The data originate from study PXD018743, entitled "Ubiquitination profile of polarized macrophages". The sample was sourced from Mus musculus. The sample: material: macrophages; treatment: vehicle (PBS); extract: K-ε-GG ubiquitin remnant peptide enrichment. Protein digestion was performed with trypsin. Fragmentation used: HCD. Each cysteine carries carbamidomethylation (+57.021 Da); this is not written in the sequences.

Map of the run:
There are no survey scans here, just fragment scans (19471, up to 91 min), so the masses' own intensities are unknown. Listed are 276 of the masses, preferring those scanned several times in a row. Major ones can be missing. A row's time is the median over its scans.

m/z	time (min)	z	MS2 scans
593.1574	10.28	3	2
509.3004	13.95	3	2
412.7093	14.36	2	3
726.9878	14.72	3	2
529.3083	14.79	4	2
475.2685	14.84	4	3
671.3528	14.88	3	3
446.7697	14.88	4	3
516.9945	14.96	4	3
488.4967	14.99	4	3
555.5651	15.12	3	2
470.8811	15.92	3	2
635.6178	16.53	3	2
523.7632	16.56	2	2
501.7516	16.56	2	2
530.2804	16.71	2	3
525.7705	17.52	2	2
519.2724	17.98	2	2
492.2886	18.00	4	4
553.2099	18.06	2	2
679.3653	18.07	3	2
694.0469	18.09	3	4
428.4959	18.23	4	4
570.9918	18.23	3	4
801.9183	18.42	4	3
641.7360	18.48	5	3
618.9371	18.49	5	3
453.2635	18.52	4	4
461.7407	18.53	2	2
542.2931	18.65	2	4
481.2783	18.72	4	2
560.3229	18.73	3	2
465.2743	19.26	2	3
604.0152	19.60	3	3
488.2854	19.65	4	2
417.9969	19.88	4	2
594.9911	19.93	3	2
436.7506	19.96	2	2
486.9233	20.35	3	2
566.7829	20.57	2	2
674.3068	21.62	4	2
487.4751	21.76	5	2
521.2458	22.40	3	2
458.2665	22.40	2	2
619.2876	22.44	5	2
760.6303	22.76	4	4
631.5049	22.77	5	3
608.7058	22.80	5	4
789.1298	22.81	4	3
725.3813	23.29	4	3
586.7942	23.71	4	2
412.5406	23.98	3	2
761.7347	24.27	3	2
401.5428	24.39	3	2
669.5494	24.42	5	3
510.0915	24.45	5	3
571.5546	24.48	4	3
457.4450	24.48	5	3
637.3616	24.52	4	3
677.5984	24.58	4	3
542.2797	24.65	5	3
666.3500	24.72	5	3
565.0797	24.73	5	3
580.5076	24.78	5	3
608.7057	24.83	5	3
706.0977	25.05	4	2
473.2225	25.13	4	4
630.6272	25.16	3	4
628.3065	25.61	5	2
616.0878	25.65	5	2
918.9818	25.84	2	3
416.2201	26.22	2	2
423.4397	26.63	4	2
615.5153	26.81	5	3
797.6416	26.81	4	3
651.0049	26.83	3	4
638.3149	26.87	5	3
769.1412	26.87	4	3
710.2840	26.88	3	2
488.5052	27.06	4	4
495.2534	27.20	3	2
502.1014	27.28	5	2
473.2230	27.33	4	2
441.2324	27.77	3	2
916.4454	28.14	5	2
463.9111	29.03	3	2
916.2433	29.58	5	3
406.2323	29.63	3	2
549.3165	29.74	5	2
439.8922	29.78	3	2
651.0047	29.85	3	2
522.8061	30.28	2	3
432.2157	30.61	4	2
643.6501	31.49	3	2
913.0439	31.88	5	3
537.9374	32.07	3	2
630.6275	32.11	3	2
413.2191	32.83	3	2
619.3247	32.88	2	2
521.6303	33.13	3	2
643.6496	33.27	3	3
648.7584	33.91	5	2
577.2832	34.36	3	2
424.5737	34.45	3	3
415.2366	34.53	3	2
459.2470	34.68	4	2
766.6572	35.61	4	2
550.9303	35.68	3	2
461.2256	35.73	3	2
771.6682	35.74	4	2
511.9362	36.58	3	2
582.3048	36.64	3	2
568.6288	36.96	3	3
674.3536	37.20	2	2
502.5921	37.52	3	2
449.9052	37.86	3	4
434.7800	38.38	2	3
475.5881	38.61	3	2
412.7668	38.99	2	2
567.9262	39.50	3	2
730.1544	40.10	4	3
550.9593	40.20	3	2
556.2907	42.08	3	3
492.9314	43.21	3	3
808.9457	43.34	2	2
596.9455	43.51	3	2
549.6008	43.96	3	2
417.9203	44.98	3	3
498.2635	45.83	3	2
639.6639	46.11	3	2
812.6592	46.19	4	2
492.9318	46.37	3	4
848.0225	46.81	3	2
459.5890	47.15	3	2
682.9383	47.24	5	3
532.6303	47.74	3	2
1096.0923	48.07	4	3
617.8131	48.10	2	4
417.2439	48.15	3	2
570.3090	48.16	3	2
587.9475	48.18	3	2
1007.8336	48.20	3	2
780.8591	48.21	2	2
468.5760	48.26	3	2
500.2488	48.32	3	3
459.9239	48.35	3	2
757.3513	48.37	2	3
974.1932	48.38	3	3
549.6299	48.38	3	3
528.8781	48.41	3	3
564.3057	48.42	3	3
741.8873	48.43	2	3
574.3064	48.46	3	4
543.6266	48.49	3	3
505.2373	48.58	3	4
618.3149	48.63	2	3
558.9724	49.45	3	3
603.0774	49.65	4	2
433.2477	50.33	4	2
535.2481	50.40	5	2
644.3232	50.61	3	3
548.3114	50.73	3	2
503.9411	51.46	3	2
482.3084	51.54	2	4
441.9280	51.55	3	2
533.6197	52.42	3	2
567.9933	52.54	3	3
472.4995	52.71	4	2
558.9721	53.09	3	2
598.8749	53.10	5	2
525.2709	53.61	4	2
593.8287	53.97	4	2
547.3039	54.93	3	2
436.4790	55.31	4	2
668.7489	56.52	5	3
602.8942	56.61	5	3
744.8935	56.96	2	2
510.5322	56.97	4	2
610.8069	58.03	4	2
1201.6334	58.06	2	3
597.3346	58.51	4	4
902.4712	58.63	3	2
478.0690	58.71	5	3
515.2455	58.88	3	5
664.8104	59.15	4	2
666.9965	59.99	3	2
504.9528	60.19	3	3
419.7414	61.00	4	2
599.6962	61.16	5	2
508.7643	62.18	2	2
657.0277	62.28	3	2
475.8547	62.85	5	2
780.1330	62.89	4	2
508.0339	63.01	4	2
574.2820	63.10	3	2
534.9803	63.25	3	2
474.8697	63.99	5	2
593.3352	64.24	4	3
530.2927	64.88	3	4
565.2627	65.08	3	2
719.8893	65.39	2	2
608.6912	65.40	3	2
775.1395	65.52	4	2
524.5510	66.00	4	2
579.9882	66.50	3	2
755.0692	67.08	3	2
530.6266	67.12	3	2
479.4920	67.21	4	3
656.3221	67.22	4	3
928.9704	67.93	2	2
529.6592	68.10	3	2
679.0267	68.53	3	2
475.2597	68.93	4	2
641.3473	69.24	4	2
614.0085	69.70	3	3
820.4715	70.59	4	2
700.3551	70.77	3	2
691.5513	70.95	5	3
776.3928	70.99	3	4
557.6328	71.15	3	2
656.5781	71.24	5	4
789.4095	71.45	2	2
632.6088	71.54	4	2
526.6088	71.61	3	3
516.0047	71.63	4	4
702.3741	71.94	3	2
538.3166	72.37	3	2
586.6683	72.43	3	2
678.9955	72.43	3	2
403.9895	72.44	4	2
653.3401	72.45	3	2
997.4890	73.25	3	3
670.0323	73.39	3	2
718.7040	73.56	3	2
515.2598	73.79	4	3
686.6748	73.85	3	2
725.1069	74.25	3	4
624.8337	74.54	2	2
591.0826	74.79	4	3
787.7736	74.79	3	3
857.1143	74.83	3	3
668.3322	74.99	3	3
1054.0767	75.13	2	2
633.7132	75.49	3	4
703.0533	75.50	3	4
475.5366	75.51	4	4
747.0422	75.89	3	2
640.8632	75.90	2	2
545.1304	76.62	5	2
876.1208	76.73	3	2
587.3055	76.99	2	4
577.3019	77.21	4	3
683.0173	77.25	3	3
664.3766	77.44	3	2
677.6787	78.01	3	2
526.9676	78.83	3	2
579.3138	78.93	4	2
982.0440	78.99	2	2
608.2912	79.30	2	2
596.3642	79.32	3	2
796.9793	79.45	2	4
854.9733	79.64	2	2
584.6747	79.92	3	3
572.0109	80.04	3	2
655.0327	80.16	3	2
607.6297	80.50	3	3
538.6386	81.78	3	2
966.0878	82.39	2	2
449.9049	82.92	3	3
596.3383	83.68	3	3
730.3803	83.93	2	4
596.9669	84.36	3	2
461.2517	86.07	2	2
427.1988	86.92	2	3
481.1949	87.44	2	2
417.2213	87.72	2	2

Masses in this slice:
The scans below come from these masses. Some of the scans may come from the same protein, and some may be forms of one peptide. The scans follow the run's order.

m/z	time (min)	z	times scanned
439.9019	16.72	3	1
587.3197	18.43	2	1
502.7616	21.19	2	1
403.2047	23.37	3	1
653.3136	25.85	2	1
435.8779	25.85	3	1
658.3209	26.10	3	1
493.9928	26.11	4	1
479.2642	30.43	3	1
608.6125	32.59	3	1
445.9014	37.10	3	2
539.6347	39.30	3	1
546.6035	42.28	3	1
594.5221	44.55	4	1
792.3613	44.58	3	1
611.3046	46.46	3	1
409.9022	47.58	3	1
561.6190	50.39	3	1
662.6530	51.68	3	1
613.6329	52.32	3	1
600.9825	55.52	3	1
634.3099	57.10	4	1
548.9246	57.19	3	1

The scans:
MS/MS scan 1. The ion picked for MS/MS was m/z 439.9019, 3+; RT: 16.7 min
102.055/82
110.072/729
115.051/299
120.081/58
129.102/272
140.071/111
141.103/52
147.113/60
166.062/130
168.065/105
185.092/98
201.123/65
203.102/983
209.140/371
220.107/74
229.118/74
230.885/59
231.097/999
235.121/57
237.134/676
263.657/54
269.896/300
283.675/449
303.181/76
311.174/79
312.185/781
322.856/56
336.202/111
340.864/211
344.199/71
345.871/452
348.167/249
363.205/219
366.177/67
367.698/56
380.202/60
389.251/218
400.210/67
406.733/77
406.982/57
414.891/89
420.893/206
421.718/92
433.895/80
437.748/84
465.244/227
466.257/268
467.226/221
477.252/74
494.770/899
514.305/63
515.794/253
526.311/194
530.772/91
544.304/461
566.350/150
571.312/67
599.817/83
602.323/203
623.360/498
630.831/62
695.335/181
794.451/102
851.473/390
Assignment: TEVHVEPHK[GG]K, very high, 98%
From: Ubiquitin-associated and SH3 domain-containing protein B (Ubash3b, Q8BGG7)
Fragment matches: 147.113 -> y1, 389.251 -> y2, 526.311 -> y3, 263.657 -> y3^2+, 623.360 -> y4, 312.185 -> y4^2+, 851.473 -> y6, 494.770 -> y7^2+, 544.304 -> y8^2+, 363.205 -> y8^3+, 231.097 -> b2, 467.226 -> b4, 695.335 -> b6, 348.167 -> b6^2+, 129.102 -> y1-18, 367.698 -> y5-18^2+, 599.817 -> y9-18^2+, 203.102 -> a2, 433.895 -> precursor-18^3+, 201.123 -> EV-28 internal, 209.140 -> VH-28 internal, 229.118 -> EV internal, 235.121 -> PH internal, 237.134 -> VH internal, 336.202 -> VHV internal, 366.177 -> EVH internal, 380.202 -> HK[GG] internal, 465.244 -> EVHV internal, 102.055 -> imm. E, 110.072 -> imm. H

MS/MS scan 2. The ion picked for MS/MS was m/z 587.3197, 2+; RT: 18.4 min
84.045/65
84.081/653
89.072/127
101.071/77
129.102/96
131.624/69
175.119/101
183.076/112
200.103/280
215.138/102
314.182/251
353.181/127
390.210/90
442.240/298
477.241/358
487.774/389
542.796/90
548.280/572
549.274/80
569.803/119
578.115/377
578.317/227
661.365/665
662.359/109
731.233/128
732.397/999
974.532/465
Assignment: AQK[GG]ALASTGGR, very high, 99%
From: Ubiquitin-associated and SH3 domain-containing protein B (Ubash3b, Q8BGG7)
Fragment matches: 175.119 -> y1, 390.210 -> y4, 477.241 -> y5, 548.280 -> y6, 661.365 -> y7, 732.397 -> y8, 974.532 -> y9, 487.774 -> y9^2+, 200.103 -> b2, 442.240 -> b3, 542.796 -> y10-18^2+, 183.076 -> b2-17, 578.317 -> precursor-18^2+, 314.182 -> K[GG]A internal, 84.045 -> imm. Q-17, 101.071 -> imm. Q

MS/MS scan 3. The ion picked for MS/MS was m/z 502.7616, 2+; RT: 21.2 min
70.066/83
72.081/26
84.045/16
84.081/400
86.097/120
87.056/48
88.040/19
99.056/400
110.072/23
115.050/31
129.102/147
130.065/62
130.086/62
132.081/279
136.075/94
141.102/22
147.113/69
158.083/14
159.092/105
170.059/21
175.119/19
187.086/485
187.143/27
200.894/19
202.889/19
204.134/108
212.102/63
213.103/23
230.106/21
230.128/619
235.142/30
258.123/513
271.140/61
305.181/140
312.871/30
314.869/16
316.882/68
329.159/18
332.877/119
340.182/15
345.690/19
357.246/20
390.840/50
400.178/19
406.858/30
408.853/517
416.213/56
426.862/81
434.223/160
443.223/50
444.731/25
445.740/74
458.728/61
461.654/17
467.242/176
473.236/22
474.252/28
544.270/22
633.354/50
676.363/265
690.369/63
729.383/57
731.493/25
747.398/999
Assignment: AWAK[GG]ETGK, very high, 99%
From: Interferon regulatory factor 5 (Irf5, P56477)
Fragment matches: 147.113 -> y1, 204.134 -> y2, 305.181 -> y3, 434.223 -> y4, 676.363 -> y5, 747.398 -> y6, 467.242 -> y7^2+, 258.123 -> b2, 329.159 -> b3, 129.102 -> y1-18, 130.086 -> y1-17, 416.213 -> y4-18, 729.383 -> y6-18, 458.728 -> y7-17^2+, 230.128 -> a2, 443.223 -> AK[GG]E internal, 473.236 -> K[GG]ET internal, 544.270 -> AK[GG]ET internal, 84.045 -> imm. E-18, 84.081 -> imm. K-17, 159.092 -> imm. W

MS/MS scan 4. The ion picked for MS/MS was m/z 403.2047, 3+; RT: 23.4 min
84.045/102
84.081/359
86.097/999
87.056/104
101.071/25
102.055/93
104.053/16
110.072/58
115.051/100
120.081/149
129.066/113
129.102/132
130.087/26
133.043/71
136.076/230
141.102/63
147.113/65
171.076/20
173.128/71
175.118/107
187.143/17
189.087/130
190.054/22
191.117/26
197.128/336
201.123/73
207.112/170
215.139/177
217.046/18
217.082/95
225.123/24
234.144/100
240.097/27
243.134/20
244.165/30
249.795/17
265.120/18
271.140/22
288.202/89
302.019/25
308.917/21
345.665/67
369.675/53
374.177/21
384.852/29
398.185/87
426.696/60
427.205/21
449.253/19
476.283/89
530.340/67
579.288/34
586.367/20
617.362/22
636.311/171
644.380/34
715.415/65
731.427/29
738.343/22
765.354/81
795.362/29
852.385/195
Assignment: EIISECK[GG]SK, very high, 99%
From: Ubiquitin-associated and SH3 domain-containing protein B (Ubash3b, Q8BGG7)
Fragment matches: 147.113 -> y1, 234.144 -> y2, 476.283 -> y3, 636.311 -> y4, 765.354 -> y5, 852.385 -> y6, 426.696 -> y6^2+, 243.134 -> b2, 129.102 -> y1-18, 130.087 -> y1-17, 374.177 -> y5-18^2+, 225.123 -> b2-18, 102.055 -> a1, 215.139 -> a2, 84.045 -> imm. E-18, 84.081 -> imm. K-17, 86.097 -> imm. L/I, 133.043 -> imm. C(cam)

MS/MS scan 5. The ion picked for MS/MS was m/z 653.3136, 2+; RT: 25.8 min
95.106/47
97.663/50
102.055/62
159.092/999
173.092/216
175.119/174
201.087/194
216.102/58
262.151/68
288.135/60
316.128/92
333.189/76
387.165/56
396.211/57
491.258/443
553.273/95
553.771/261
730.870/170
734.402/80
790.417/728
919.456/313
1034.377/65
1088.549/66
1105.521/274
Assignment: AEWEGK[GG]GTASR, very high, 99%
From: WD repeat-containing protein 26 (Wdr26, Q8C6G8)
Fragment matches: 175.119 -> y1, 262.151 -> y2, 333.189 -> y3, 491.258 -> y5, 790.417 -> y7, 919.456 -> y8, 553.273 -> y9^2+, 201.087 -> b2, 387.165 -> b3, 173.092 -> a2, 288.135 -> EW-28 internal, 316.128 -> EW internal, 102.055 -> imm. E, 159.092 -> imm. W

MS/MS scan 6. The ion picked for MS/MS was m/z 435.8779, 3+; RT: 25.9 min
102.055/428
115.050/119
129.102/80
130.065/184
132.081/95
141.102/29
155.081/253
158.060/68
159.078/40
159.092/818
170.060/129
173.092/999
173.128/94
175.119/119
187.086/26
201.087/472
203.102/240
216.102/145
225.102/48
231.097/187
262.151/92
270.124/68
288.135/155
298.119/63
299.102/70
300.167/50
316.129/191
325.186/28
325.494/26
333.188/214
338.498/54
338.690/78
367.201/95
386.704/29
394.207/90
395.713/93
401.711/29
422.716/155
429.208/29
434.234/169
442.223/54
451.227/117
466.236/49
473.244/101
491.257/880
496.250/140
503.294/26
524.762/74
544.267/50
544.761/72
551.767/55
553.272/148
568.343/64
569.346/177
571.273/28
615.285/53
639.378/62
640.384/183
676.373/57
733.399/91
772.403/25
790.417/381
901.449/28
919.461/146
The same neutral mass as scan 5, at another charge and at about the same time. Shared peaks include scan 5's b2, y1, y2, y3, y5, y7, y8 and y9^2+.
Assignment: AEWEGK[GG]GTASR, very high, 99%
From: WD repeat-containing protein 26 (Wdr26, Q8C6G8)
Fragment matches: 175.119 -> y1, 262.151 -> y2, 333.188 -> y3, 434.234 -> y4, 491.257 -> y5, 733.399 -> y6, 367.201 -> y6^2+, 790.417 -> y7, 395.713 -> y7^2+, 919.461 -> y8, 553.272 -> y9^2+, 201.087 -> b2, 473.244 -> y5-18, 772.403 -> y7-18, 386.704 -> y7-18^2+, 901.449 -> y8-18, 451.227 -> y8-18^2+, 544.267 -> y9-18^2+, 544.761 -> y9-17^2+, 173.092 -> a2, 159.078 -> GT internal, 288.135 -> EW-28 internal, 298.119 -> EW-18 internal, 300.167 -> GK[GG] internal, 316.129 -> EW internal, 429.208 -> EGK[GG] internal, 615.285 -> WEGK[GG] internal, 102.055 -> imm. E, 159.092 -> imm. W

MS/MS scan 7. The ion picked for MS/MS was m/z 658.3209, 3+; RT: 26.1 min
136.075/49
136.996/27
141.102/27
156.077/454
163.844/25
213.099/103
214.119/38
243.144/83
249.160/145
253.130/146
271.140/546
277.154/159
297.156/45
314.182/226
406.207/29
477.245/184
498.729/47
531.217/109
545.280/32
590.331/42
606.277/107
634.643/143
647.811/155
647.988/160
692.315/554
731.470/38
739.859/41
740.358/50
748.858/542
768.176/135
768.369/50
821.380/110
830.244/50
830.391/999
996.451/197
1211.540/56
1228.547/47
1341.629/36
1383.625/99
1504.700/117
Assignment: AK[GG]YLATSQPRPDSSGSGH, high, 90%
From: Protein tweety homolog 3 (Ttyh3, Q6P5F7)
Fragment matches: 156.077 -> y1, 213.099 -> y2, 531.217 -> y6, 996.451 -> y10, 498.729 -> y10^2+, 1211.540 -> y12, 606.277 -> y12^2+, 1383.625 -> y14, 692.315 -> y14^2+, 748.858 -> y15^2+, 830.391 -> y16^2+, 634.643 -> y17^3+, 314.182 -> b2, 477.245 -> b3, 590.331 -> b4, 739.859 -> y15-18^2+, 821.380 -> y16-18^2+, 297.156 -> b2-17, 249.160 -> YL-28 internal, 277.154 -> YL internal, 406.207 -> K[GG]Y internal, 136.075 -> imm. Y, 740.358 -> y15-18^2+ 13C

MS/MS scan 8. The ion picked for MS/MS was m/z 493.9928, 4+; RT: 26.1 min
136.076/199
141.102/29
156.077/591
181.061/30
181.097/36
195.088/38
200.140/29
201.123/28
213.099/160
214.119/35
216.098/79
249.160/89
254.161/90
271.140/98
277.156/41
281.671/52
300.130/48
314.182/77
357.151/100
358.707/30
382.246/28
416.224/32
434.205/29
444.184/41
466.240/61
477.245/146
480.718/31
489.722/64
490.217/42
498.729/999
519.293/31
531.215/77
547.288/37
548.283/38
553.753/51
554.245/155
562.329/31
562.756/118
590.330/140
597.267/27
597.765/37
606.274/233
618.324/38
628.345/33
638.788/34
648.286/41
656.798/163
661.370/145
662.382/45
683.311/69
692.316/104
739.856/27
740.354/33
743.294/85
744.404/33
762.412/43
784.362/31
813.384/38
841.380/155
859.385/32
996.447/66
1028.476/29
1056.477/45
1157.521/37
Same neutral mass as scan 7, at another charge and at about the same time. Shared peaks include scan 7's b4, y1, y2, y6, y10, y10^2+, y12^2+ and y14^2+.
Assignment: AK[GG]YLATSQPRPDSSGSGH, very high, 99%
From: Protein tweety homolog 3 (Ttyh3, Q6P5F7)
Fragment matches: 156.077 -> y1, 213.099 -> y2, 300.130 -> y3, 357.151 -> y4, 444.184 -> y5, 531.215 -> y6, 743.294 -> y8, 996.447 -> y10, 498.729 -> y10^2+, 562.756 -> y11^2+, 606.274 -> y12^2+, 656.798 -> y13^2+, 692.316 -> y14^2+, 314.182 -> b2, 477.245 -> b3, 590.330 -> b4, 661.370 -> b5, 762.412 -> b6, 195.088 -> y2-18, 489.722 -> y10-18^2+, 490.217 -> y10-17^2+, 553.753 -> y11-18^2+, 554.245 -> y11-17^2+, 597.267 -> y12-18^2+, 597.765 -> y12-17^2+, 648.286 -> y13-17^2+, 683.311 -> y14-18^2+, 739.856 -> y15-18^2+, 744.404 -> b6-18, 416.224 -> b7-18^2+, 216.098 -> SQ internal, 249.160 -> YL-28 internal, 254.161 -> PR internal, 277.156 -> YL internal, 466.240 -> PRPD internal, 519.293 -> K[GG]YL internal, 136.076 -> imm. Y, 740.354 -> y15-18^2+ 13C

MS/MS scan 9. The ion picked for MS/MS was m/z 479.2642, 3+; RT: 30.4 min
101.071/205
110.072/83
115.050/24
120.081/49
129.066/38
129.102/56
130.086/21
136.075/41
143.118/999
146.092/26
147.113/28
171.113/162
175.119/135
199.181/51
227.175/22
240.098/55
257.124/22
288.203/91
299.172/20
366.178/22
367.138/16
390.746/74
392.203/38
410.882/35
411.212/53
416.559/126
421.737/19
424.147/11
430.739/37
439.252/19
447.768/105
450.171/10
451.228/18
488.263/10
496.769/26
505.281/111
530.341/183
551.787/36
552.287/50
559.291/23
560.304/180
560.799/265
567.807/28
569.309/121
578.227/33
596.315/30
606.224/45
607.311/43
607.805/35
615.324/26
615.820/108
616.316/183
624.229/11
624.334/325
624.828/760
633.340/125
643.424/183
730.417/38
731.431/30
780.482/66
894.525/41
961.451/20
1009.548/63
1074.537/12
Assignment: GLQQDNHLK[GG]IR, very high, 99%
From: Ubiquitin-associated and SH3 domain-containing protein B (Ubash3b, Q8BGG7)
Fragment matches: 175.119 -> y1, 288.203 -> y2, 530.341 -> y3, 643.424 -> y4, 780.482 -> y5, 390.746 -> y5^2+, 894.525 -> y6, 447.768 -> y6^2+, 1009.548 -> y7, 505.281 -> y7^2+, 569.309 -> y8^2+, 633.340 -> y9^2+, 171.113 -> b2, 299.172 -> b3, 439.252 -> y6-17^2+, 496.769 -> y7-17^2+, 560.304 -> y8-18^2+, 560.799 -> y8-17^2+, 624.334 -> y9-18^2+, 624.828 -> y9-17^2+, 143.118 -> a2, 257.124 -> QQ internal, 367.138 -> DNH internal, 101.071 -> imm. Q, 110.072 -> imm. H

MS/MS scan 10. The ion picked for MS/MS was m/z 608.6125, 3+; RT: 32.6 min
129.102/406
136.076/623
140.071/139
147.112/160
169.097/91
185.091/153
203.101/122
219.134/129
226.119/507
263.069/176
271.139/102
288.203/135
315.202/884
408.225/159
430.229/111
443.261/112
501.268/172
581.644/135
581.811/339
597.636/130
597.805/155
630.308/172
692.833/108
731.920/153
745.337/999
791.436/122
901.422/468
Assignment: ETGK[GG]YTEGVDEADPAK, high, 90%
From: Interferon regulatory factor 5 (Irf5, P56477)
Fragment matches: 147.112 -> y1, 315.202 -> y3, 430.229 -> y4, 501.268 -> y5, 630.308 -> y6, 745.337 -> y7, 901.422 -> y9, 129.102 -> y1-18, 203.101 -> a2, 169.097 -> PA internal, 136.076 -> imm. Y

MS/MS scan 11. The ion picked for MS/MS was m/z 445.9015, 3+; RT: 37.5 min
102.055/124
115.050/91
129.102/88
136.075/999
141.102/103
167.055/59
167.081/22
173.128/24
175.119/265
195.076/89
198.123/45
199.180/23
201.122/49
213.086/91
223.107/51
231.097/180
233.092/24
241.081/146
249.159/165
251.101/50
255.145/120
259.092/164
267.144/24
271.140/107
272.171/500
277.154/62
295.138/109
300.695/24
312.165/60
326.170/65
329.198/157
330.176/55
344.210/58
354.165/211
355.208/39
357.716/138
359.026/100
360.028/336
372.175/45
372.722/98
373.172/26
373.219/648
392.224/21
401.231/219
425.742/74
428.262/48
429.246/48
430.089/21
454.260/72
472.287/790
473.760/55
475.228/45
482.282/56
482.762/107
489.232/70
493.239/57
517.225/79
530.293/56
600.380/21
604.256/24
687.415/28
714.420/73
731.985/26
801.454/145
Assignment: EELYSK[GG]VTPR, very high, 99%
From: Ubiquitin-associated and SH3 domain-containing protein B (Ubash3b, Q8BGG7)
Fragment matches: 175.119 -> y1, 272.171 -> y2, 373.219 -> y3, 472.287 -> y4, 714.420 -> y5, 357.716 -> y5^2+, 801.454 -> y6, 401.231 -> y6^2+, 482.762 -> y7^2+, 259.092 -> b2, 372.175 -> b3, 255.145 -> y2-17, 355.208 -> y3-18, 392.224 -> y6-18^2+, 473.760 -> y7-18^2+, 241.081 -> b2-18, 354.165 -> b3-18, 517.225 -> b4-18, 604.256 -> b5-18, 102.055 -> a1, 231.097 -> a2, 173.128 -> VT-28 internal, 201.122 -> VT internal, 223.107 -> YS-28 internal, 233.092 -> YS-18 internal, 249.159 -> LY-28 internal, 251.101 -> YS internal, 277.154 -> LY internal, 312.165 -> SK[GG]-18 internal, 330.176 -> SK[GG] internal, 429.246 -> SK[GG]V internal, 475.228 -> YSK[GG]-18 internal, 493.239 -> YSK[GG] internal, 530.293 -> SK[GG]VT internal, 136.075 -> imm. Y

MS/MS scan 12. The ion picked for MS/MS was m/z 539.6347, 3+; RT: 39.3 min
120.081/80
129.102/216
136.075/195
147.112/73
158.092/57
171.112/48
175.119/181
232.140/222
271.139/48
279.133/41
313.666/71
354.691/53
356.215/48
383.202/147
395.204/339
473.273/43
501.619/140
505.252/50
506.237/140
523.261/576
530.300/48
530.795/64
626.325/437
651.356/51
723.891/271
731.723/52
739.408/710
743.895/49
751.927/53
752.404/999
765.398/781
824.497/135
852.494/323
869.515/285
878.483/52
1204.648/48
Assignment: LGSRPDLIK[GG]QYGR, very high, 99%
From: Inactive hydroxysteroid dehydrogenase-like protein 1 (Hsdl1, Q8BTX9)
Fragment matches: 175.119 -> y1, 232.140 -> y2, 395.204 -> y3, 523.261 -> y4, 765.398 -> y5, 383.202 -> y5^2+, 878.483 -> y6, 723.891 -> y11^2+, 752.404 -> y12^2+, 171.112 -> b2, 626.325 -> b6, 313.666 -> b6^2+, 739.408 -> b7, 852.494 -> b8, 158.092 -> y1-17, 505.252 -> y4-18, 506.237 -> y4-17, 743.895 -> y12-17^2+, 824.497 -> a8, 136.075 -> imm. Y

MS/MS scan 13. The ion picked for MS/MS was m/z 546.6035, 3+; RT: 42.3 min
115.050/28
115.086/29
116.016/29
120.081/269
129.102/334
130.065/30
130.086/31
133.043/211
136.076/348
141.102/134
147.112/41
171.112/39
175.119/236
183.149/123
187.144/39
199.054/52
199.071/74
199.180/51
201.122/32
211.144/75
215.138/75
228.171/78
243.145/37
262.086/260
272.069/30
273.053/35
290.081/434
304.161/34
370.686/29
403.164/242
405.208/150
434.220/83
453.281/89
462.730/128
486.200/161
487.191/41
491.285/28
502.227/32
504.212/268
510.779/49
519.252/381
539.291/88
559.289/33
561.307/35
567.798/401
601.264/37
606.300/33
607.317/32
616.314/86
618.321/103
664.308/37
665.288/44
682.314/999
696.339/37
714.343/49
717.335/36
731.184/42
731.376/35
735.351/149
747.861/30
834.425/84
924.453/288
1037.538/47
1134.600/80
Assignment: CELTPLK[GG]YNTER, very high, 99%
From: WD repeat-containing protein 26 (Wdr26, Q8C6G8)
Fragment matches: 175.119 -> y1, 304.161 -> y2, 405.208 -> y3, 519.252 -> y4, 682.314 -> y5, 924.453 -> y6, 462.730 -> y6^2+, 1037.538 -> y7, 567.798 -> y8^2+, 618.321 -> y9^2+, 290.081 -> b2, 403.164 -> b3, 504.212 -> b4, 601.264 -> b5, 714.343 -> b6, 502.227 -> y4-17, 664.308 -> y5-18, 665.288 -> y5-17, 559.289 -> y8-17^2+, 272.069 -> b2-18, 486.200 -> b4-18, 696.339 -> b6-18, 133.043 -> a1, 262.086 -> a2, 183.149 -> PL-28 internal, 187.144 -> LT-28 internal, 211.144 -> PL internal, 215.138 -> LT internal, 453.281 -> PLK[GG] internal, 136.076 -> imm. Y

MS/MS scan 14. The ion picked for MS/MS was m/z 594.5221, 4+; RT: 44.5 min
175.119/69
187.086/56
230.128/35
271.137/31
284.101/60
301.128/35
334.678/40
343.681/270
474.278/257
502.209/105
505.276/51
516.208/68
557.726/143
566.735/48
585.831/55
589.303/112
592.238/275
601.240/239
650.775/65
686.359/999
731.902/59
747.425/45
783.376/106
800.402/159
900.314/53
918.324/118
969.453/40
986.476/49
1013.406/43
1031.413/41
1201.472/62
Assignment: M[Oxidation]SQSHEDSLTSVAWNPDGK[GG]R, high, 90%
From: WD repeat-containing protein 26 (Wdr26, Q8C6G8)
Fragment matches: 175.119 -> y1, 474.278 -> y3, 589.303 -> y4, 686.359 -> y5, 343.681 -> y5^2+, 800.402 -> y6, 986.476 -> y7, 918.324 -> b8, 1031.413 -> b9, 516.208 -> b9^2+, 566.735 -> b10^2+, 334.678 -> y5-18^2+, 783.376 -> y6-17, 969.453 -> y7-17, 900.314 -> b8-18, 1013.406 -> b9-18, 557.726 -> b10-18^2+, 1201.472 -> b11-18, 601.240 -> b11-18^2+, 650.775 -> b12-18^2+, 301.128 -> WN internal

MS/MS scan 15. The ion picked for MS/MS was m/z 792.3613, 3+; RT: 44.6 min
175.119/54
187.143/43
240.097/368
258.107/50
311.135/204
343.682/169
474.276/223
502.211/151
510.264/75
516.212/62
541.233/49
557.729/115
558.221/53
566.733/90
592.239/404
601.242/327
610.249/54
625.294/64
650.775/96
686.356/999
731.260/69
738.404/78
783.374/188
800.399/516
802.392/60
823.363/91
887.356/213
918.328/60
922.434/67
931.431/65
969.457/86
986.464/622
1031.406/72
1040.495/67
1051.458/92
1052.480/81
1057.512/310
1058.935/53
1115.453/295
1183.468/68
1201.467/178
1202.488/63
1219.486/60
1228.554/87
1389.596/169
The same neutral mass as scan 14, in a different charge state and at about the same time. The peaks in common include that scan's b9^2+, b10^2+, y1, y3, y5, y5^2+, y6 and y7.
Assignment: M[Oxidation]SQSHEDSLTSVAWNPDGK[GG]R, very high, 99%
From: WD repeat-containing protein 26 (Wdr26, Q8C6G8)
Fragment matches: 175.119 -> y1, 474.276 -> y3, 686.356 -> y5, 343.682 -> y5^2+, 800.399 -> y6, 986.464 -> y7, 1057.512 -> y8, 918.328 -> b8, 1031.406 -> b9, 516.212 -> b9^2+, 566.733 -> b10^2+, 1219.486 -> b11, 610.249 -> b11^2+, 1389.596 -> b13, 783.374 -> y6-17, 969.457 -> y7-17, 1040.495 -> y8-17, 557.729 -> b10-18^2+, 558.221 -> b10-17^2+, 1201.467 -> b11-18, 601.242 -> b11-18^2+, 650.775 -> b12-18^2+

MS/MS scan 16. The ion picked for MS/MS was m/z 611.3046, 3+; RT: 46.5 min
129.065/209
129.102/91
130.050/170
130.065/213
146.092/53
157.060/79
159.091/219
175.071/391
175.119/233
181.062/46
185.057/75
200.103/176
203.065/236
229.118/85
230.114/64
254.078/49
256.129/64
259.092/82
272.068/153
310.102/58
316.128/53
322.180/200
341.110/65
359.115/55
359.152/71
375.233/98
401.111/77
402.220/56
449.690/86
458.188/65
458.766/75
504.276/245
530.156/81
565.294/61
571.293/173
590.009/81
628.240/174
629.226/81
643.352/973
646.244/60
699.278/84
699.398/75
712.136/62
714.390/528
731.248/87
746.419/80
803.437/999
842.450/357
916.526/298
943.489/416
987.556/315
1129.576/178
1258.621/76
Assignment: QCEEVAQALGK[GG]ESLR, very high, 99%
From: Galactokinase (Galk1, Q9R0N0)
Fragment matches: 175.119 -> y1, 375.233 -> y3, 504.276 -> y4, 746.419 -> y5, 803.437 -> y6, 402.220 -> y6^2+, 916.526 -> y7, 458.766 -> y7^2+, 987.556 -> y8, 643.352 -> y11^2+, 646.244 -> b5, 272.068 -> b2-17, 401.111 -> b3-17, 530.156 -> b4-17, 628.240 -> b5-18, 629.226 -> b5-17, 699.278 -> b6-18, 200.103 -> AQ internal, 229.118 -> EV internal, 259.092 -> EE internal

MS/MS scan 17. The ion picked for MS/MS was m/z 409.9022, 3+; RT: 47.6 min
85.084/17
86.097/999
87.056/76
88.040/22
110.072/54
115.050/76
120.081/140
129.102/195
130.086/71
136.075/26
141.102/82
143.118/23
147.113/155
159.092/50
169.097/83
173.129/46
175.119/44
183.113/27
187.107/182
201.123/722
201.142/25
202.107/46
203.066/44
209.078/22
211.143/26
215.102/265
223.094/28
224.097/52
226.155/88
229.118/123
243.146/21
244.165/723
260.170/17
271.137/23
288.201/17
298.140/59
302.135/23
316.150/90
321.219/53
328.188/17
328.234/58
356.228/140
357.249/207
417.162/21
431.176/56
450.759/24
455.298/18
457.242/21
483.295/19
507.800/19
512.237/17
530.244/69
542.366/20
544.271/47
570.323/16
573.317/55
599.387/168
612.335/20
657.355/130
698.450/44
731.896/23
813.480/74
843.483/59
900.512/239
Assignment: VDISDVK[GG]IPK, very high, 99%
From: Large ribosomal subunit protein eL6 (Rpl6, P47911)
Fragment matches: 147.113 -> y1, 244.165 -> y2, 357.249 -> y3, 599.387 -> y4, 698.450 -> y5, 813.480 -> y6, 900.512 -> y7, 450.759 -> y7^2+, 215.102 -> b2, 328.188 -> b3, 530.244 -> b5, 129.102 -> y1-18, 130.086 -> y1-17, 226.155 -> y2-18, 512.237 -> b5-18, 187.107 -> a2, 173.129 -> IS-28 internal, 183.113 -> IS-18 internal, 201.123 -> IS internal, 203.066 -> SD internal, 211.143 -> IP internal, 229.118 -> DI internal, 298.140 -> DIS-18 internal, 302.135 -> SDV internal, 316.150 -> DIS internal, 328.234 -> K[GG]I-28 internal, 356.228 -> K[GG]I internal, 431.176 -> DISD internal, 455.298 -> VK[GG]I internal, 457.242 -> DVK[GG] internal, 544.271 -> SDVK[GG] internal, 570.323 -> DVK[GG]I internal, 86.097 -> imm. L/I, 88.040 -> imm. D

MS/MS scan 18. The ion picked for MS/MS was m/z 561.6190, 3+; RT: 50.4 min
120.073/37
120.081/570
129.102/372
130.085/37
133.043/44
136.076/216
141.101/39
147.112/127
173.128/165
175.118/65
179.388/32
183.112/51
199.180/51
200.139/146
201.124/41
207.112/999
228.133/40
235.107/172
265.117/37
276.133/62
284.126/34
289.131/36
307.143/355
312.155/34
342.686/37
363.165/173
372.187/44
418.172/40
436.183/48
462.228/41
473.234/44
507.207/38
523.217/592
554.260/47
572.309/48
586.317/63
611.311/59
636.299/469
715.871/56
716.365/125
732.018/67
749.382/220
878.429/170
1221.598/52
Assignment: SFQVTK[GG]EIISECK, very high, 99%
From: Ubiquitin-associated and SH3 domain-containing protein B (Ubash3b, Q8BGG7)
Fragment matches: 147.112 -> y1, 307.143 -> y2, 436.183 -> y3, 523.217 -> y4, 636.299 -> y5, 749.382 -> y6, 878.429 -> y7, 1221.598 -> y9, 611.311 -> y9^2+, 235.107 -> b2, 363.165 -> b3, 462.228 -> b4, 129.102 -> y1-18, 130.085 -> y1-17, 289.131 -> y2-18, 418.172 -> y3-18, 715.871 -> y11-18^2+, 716.365 -> y11-17^2+, 572.309 -> b9-17^2+, 207.112 -> a2, 173.128 -> VT-28 internal, 183.112 -> VT-18 internal, 200.139 -> QV-28 internal, 201.124 -> VT internal, 228.133 -> QV internal, 276.133 -> FQ internal, 372.187 -> K[GG]E internal, 473.234 -> TK[GG]E internal, 586.317 -> TK[GG]EI internal, 120.081 -> imm. F, 133.043 -> imm. C(cam)

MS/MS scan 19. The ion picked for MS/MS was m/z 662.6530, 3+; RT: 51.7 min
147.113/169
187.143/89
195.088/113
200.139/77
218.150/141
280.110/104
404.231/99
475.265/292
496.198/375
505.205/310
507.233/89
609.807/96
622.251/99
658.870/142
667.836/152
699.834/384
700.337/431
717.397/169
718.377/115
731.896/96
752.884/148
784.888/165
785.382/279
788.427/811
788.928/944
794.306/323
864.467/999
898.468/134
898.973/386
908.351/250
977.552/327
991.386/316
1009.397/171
Assignment: HGPSQDGDNTIFK[GG]AWAK, very high, 99%
From: Interferon regulatory factor 5 (Irf5, P56477)
Fragment matches: 147.113 -> y1, 218.150 -> y2, 404.231 -> y3, 475.265 -> y4, 717.397 -> y5, 864.467 -> y6, 977.552 -> y7, 195.088 -> b2, 507.233 -> b5, 622.251 -> b6, 794.306 -> b8, 908.351 -> b9, 1009.397 -> b10, 505.205 -> b10^2+, 200.139 -> y2-18, 991.386 -> b10-18, 496.198 -> b10-18^2+

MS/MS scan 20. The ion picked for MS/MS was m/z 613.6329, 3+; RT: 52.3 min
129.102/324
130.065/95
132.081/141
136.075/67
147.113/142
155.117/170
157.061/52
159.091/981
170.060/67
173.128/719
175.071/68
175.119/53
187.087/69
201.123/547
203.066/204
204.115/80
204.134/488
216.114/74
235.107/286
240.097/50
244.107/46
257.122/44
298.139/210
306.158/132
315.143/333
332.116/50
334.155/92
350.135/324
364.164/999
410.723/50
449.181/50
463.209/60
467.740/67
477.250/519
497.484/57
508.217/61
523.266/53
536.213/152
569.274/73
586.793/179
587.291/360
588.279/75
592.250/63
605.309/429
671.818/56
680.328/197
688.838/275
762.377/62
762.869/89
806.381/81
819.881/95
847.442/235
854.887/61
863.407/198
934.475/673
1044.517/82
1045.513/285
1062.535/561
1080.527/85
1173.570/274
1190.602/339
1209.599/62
Assignment: LSDFWQQSK[GG]QICGK, very high, 99%
From: Ubiquitin-associated and SH3 domain-containing protein B (Ubash3b, Q8BGG7)
Fragment matches: 147.113 -> y1, 204.134 -> y2, 364.164 -> y3, 477.250 -> y4, 605.309 -> y5, 847.442 -> y6, 934.475 -> y7, 467.740 -> y7^2+, 1062.535 -> y8, 1190.602 -> y9, 688.838 -> y10^2+, 762.377 -> y11^2+, 819.881 -> y12^2+, 863.407 -> y13^2+, 201.123 -> b2, 129.102 -> y1-18, 588.279 -> y5-17, 1044.517 -> y8-18, 1045.513 -> y8-17, 523.266 -> y8-17^2+, 1173.570 -> y9-17, 586.793 -> y9-18^2+, 587.291 -> y9-17^2+, 680.328 -> y10-17^2+, 854.887 -> y13-17^2+, 298.139 -> b3-18, 173.128 -> a2, 175.071 -> SD-28 internal, 203.066 -> SD internal, 257.122 -> QQ internal, 306.158 -> FW-28 internal, 315.143 -> WQ internal, 334.155 -> FW internal, 350.135 -> SDF internal, 449.181 -> DFW internal, 536.213 -> SDFW internal, 159.091 -> imm. W

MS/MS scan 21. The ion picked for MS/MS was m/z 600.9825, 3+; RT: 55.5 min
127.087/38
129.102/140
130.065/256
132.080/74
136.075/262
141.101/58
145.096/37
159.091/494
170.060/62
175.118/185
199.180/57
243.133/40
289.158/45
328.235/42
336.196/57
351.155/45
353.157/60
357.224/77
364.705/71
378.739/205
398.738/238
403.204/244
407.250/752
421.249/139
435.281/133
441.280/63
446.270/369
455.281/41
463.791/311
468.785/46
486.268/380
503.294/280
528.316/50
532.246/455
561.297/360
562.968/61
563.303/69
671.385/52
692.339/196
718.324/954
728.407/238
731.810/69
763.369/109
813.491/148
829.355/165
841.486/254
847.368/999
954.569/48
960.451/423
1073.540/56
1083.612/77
Assignment: RSIEK[GG]LLEWENNR, very high, 99%
From: Cysteine-rich hydrophobic domain-containing protein 2 (Chic2, Q9D9G3)
Fragment matches: 175.118 -> y1, 289.158 -> y2, 403.204 -> y3, 532.246 -> y4, 718.324 -> y5, 847.368 -> y6, 960.451 -> y7, 1073.540 -> y8, 357.224 -> b3, 486.268 -> b4, 728.407 -> b5, 364.705 -> b5^2+, 841.486 -> b6, 421.249 -> b6^2+, 954.569 -> b7, 1083.612 -> b8, 351.155 -> y5-17^2+, 829.355 -> y6-18, 468.785 -> b7-18^2+, 813.491 -> a6, 243.133 -> IE internal, 159.091 -> imm. W

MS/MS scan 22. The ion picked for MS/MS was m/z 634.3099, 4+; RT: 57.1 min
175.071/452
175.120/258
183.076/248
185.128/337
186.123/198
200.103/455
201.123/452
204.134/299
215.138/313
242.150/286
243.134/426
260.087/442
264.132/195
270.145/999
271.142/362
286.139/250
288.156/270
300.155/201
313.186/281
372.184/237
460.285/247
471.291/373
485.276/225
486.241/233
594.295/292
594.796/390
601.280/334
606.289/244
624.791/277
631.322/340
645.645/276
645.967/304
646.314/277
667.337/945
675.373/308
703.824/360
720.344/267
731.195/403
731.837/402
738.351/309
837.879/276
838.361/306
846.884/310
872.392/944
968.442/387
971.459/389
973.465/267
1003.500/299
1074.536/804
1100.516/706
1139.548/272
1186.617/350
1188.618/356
Assignment: SSLAQLK[GG]ETGSAFEVEHECLGK, very high, 99%
From: Ski-like protein (Skil, Q60665)
Fragment matches: 204.134 -> y2, 606.289 -> y5, 372.184 -> y6^2+, 872.392 -> y7, 971.459 -> y8, 486.241 -> y8^2+, 1100.516 -> y9, 731.837 -> y13^2+, 846.884 -> y15^2+, 645.645 -> y16^3+, 175.071 -> b2, 288.156 -> b3, 186.123 -> y2-18, 837.879 -> y15-18^2+, 838.361 -> y15-17^2+, 270.145 -> b3-18, 313.186 -> LAQ internal, 485.276 -> LK[GG]E internal

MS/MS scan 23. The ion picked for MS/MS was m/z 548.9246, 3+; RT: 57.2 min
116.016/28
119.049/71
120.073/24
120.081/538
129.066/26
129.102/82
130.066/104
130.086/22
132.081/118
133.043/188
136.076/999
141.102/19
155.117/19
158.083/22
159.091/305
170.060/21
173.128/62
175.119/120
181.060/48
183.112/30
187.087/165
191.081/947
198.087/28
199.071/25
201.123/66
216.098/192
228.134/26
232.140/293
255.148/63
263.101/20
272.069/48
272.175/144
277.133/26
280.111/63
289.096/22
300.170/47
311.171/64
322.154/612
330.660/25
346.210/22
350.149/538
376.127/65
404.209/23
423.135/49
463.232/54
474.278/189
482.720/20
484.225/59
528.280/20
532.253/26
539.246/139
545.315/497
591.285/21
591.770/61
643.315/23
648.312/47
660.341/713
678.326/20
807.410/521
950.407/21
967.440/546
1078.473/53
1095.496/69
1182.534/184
Assignment: YWLSQCFDAK[GG]GR, very high, 99%
From: Ubiquitin-associated and SH3 domain-containing protein B (Ubash3b, Q8BGG7)
Fragment matches: 175.119 -> y1, 232.140 -> y2, 474.278 -> y3, 545.315 -> y4, 660.341 -> y5, 807.410 -> y6, 404.209 -> y6^2+, 967.440 -> y7, 484.225 -> y7^2+, 1095.496 -> y8, 1182.534 -> y9, 591.770 -> y9^2+, 648.312 -> y10^2+, 350.149 -> b2, 463.232 -> b3, 678.326 -> b5, 643.315 -> y5-17, 950.407 -> y7-17, 1078.473 -> y8-17, 539.246 -> y8-18^2+, 532.253 -> b4-18, 322.154 -> a2, 173.128 -> LS-28 internal, 183.112 -> LS-18 internal, 198.087 -> SQ-18 internal, 201.123 -> LS internal, 216.098 -> SQ internal, 263.101 -> FD internal, 272.175 -> WL-28 internal, 289.096 -> QC internal, 300.170 -> WL internal, 376.127 -> SQC internal, 423.135 -> CFD internal, 120.081 -> imm. F, 133.043 -> imm. C(cam), 136.076 -> imm. Y, 159.091 -> imm. W

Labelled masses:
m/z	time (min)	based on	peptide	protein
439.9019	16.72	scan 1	TEVHVEPHK[GG]K	Ubash3b
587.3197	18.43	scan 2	AQK[GG]ALASTGGR	Ubash3b
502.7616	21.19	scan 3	AWAK[GG]ETGK	Irf5
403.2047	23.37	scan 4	EIISECK[GG]SK	Ubash3b
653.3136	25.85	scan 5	AEWEGK[GG]GTASR	Wdr26
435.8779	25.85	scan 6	AEWEGK[GG]GTASR	Wdr26
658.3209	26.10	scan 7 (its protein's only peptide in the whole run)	AK[GG]YLATSQPRPDSSGSGH	Ttyh3 (rests on one peptide)
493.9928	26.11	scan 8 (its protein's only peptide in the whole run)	AK[GG]YLATSQPRPDSSGSGH	Ttyh3 (rests on one peptide)
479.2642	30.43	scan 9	GLQQDNHLK[GG]IR	Ubash3b
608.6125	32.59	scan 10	ETGK[GG]YTEGVDEADPAK	Irf5
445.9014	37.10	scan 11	EELYSK[GG]VTPR	Ubash3b
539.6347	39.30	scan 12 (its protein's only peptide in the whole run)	LGSRPDLIK[GG]QYGR	Hsdl1 (rests on one peptide)
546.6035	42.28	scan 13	CELTPLK[GG]YNTER	Wdr26
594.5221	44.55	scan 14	M[Oxidation]SQSHEDSLTSVAWNPDGK[GG]R	Wdr26
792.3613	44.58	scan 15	M[Oxidation]SQSHEDSLTSVAWNPDGK[GG]R	Wdr26
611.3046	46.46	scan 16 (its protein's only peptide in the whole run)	QCEEVAQALGK[GG]ESLR	Galk1 (rests on one peptide)
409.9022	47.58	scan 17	VDISDVK[GG]IPK	Rpl6
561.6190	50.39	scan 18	SFQVTK[GG]EIISECK	Ubash3b
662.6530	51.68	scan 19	HGPSQDGDNTIFK[GG]AWAK	Irf5
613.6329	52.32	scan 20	LSDFWQQSK[GG]QICGK	Ubash3b
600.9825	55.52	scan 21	RSIEK[GG]LLEWENNR	Chic2
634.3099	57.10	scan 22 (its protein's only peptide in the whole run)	SSLAQLK[GG]ETGSAFEVEHECLGK	Skil (rests on one peptide)
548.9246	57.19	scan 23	YWLSQCFDAK[GG]GR	Ubash3b

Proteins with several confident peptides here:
- Scans 1, 2, 4, 9, 11, 18, 20 and 23: 8 peptides of Ubiquitin-associated and SH3 domain-containing protein B (Ubash3b, Q8BGG7). These scans cover residues 5-14, 43-53, 93-106, 189-198, 391-402, 473-483 and 542-556 of its 638 residues.
- Scans 3, 10 and 19: 3 peptides of Interferon regulatory factor 5 (Irf5, P56477). These scans cover residues 53-85 of its 497 residues.
- Scans 5, 6, 13, 14 and 15: 3 peptides of WD repeat-containing protein 26 (Wdr26, Q8C6G8). These scans cover residues 218-229, 249-259 and 421-440 of its 641 residues.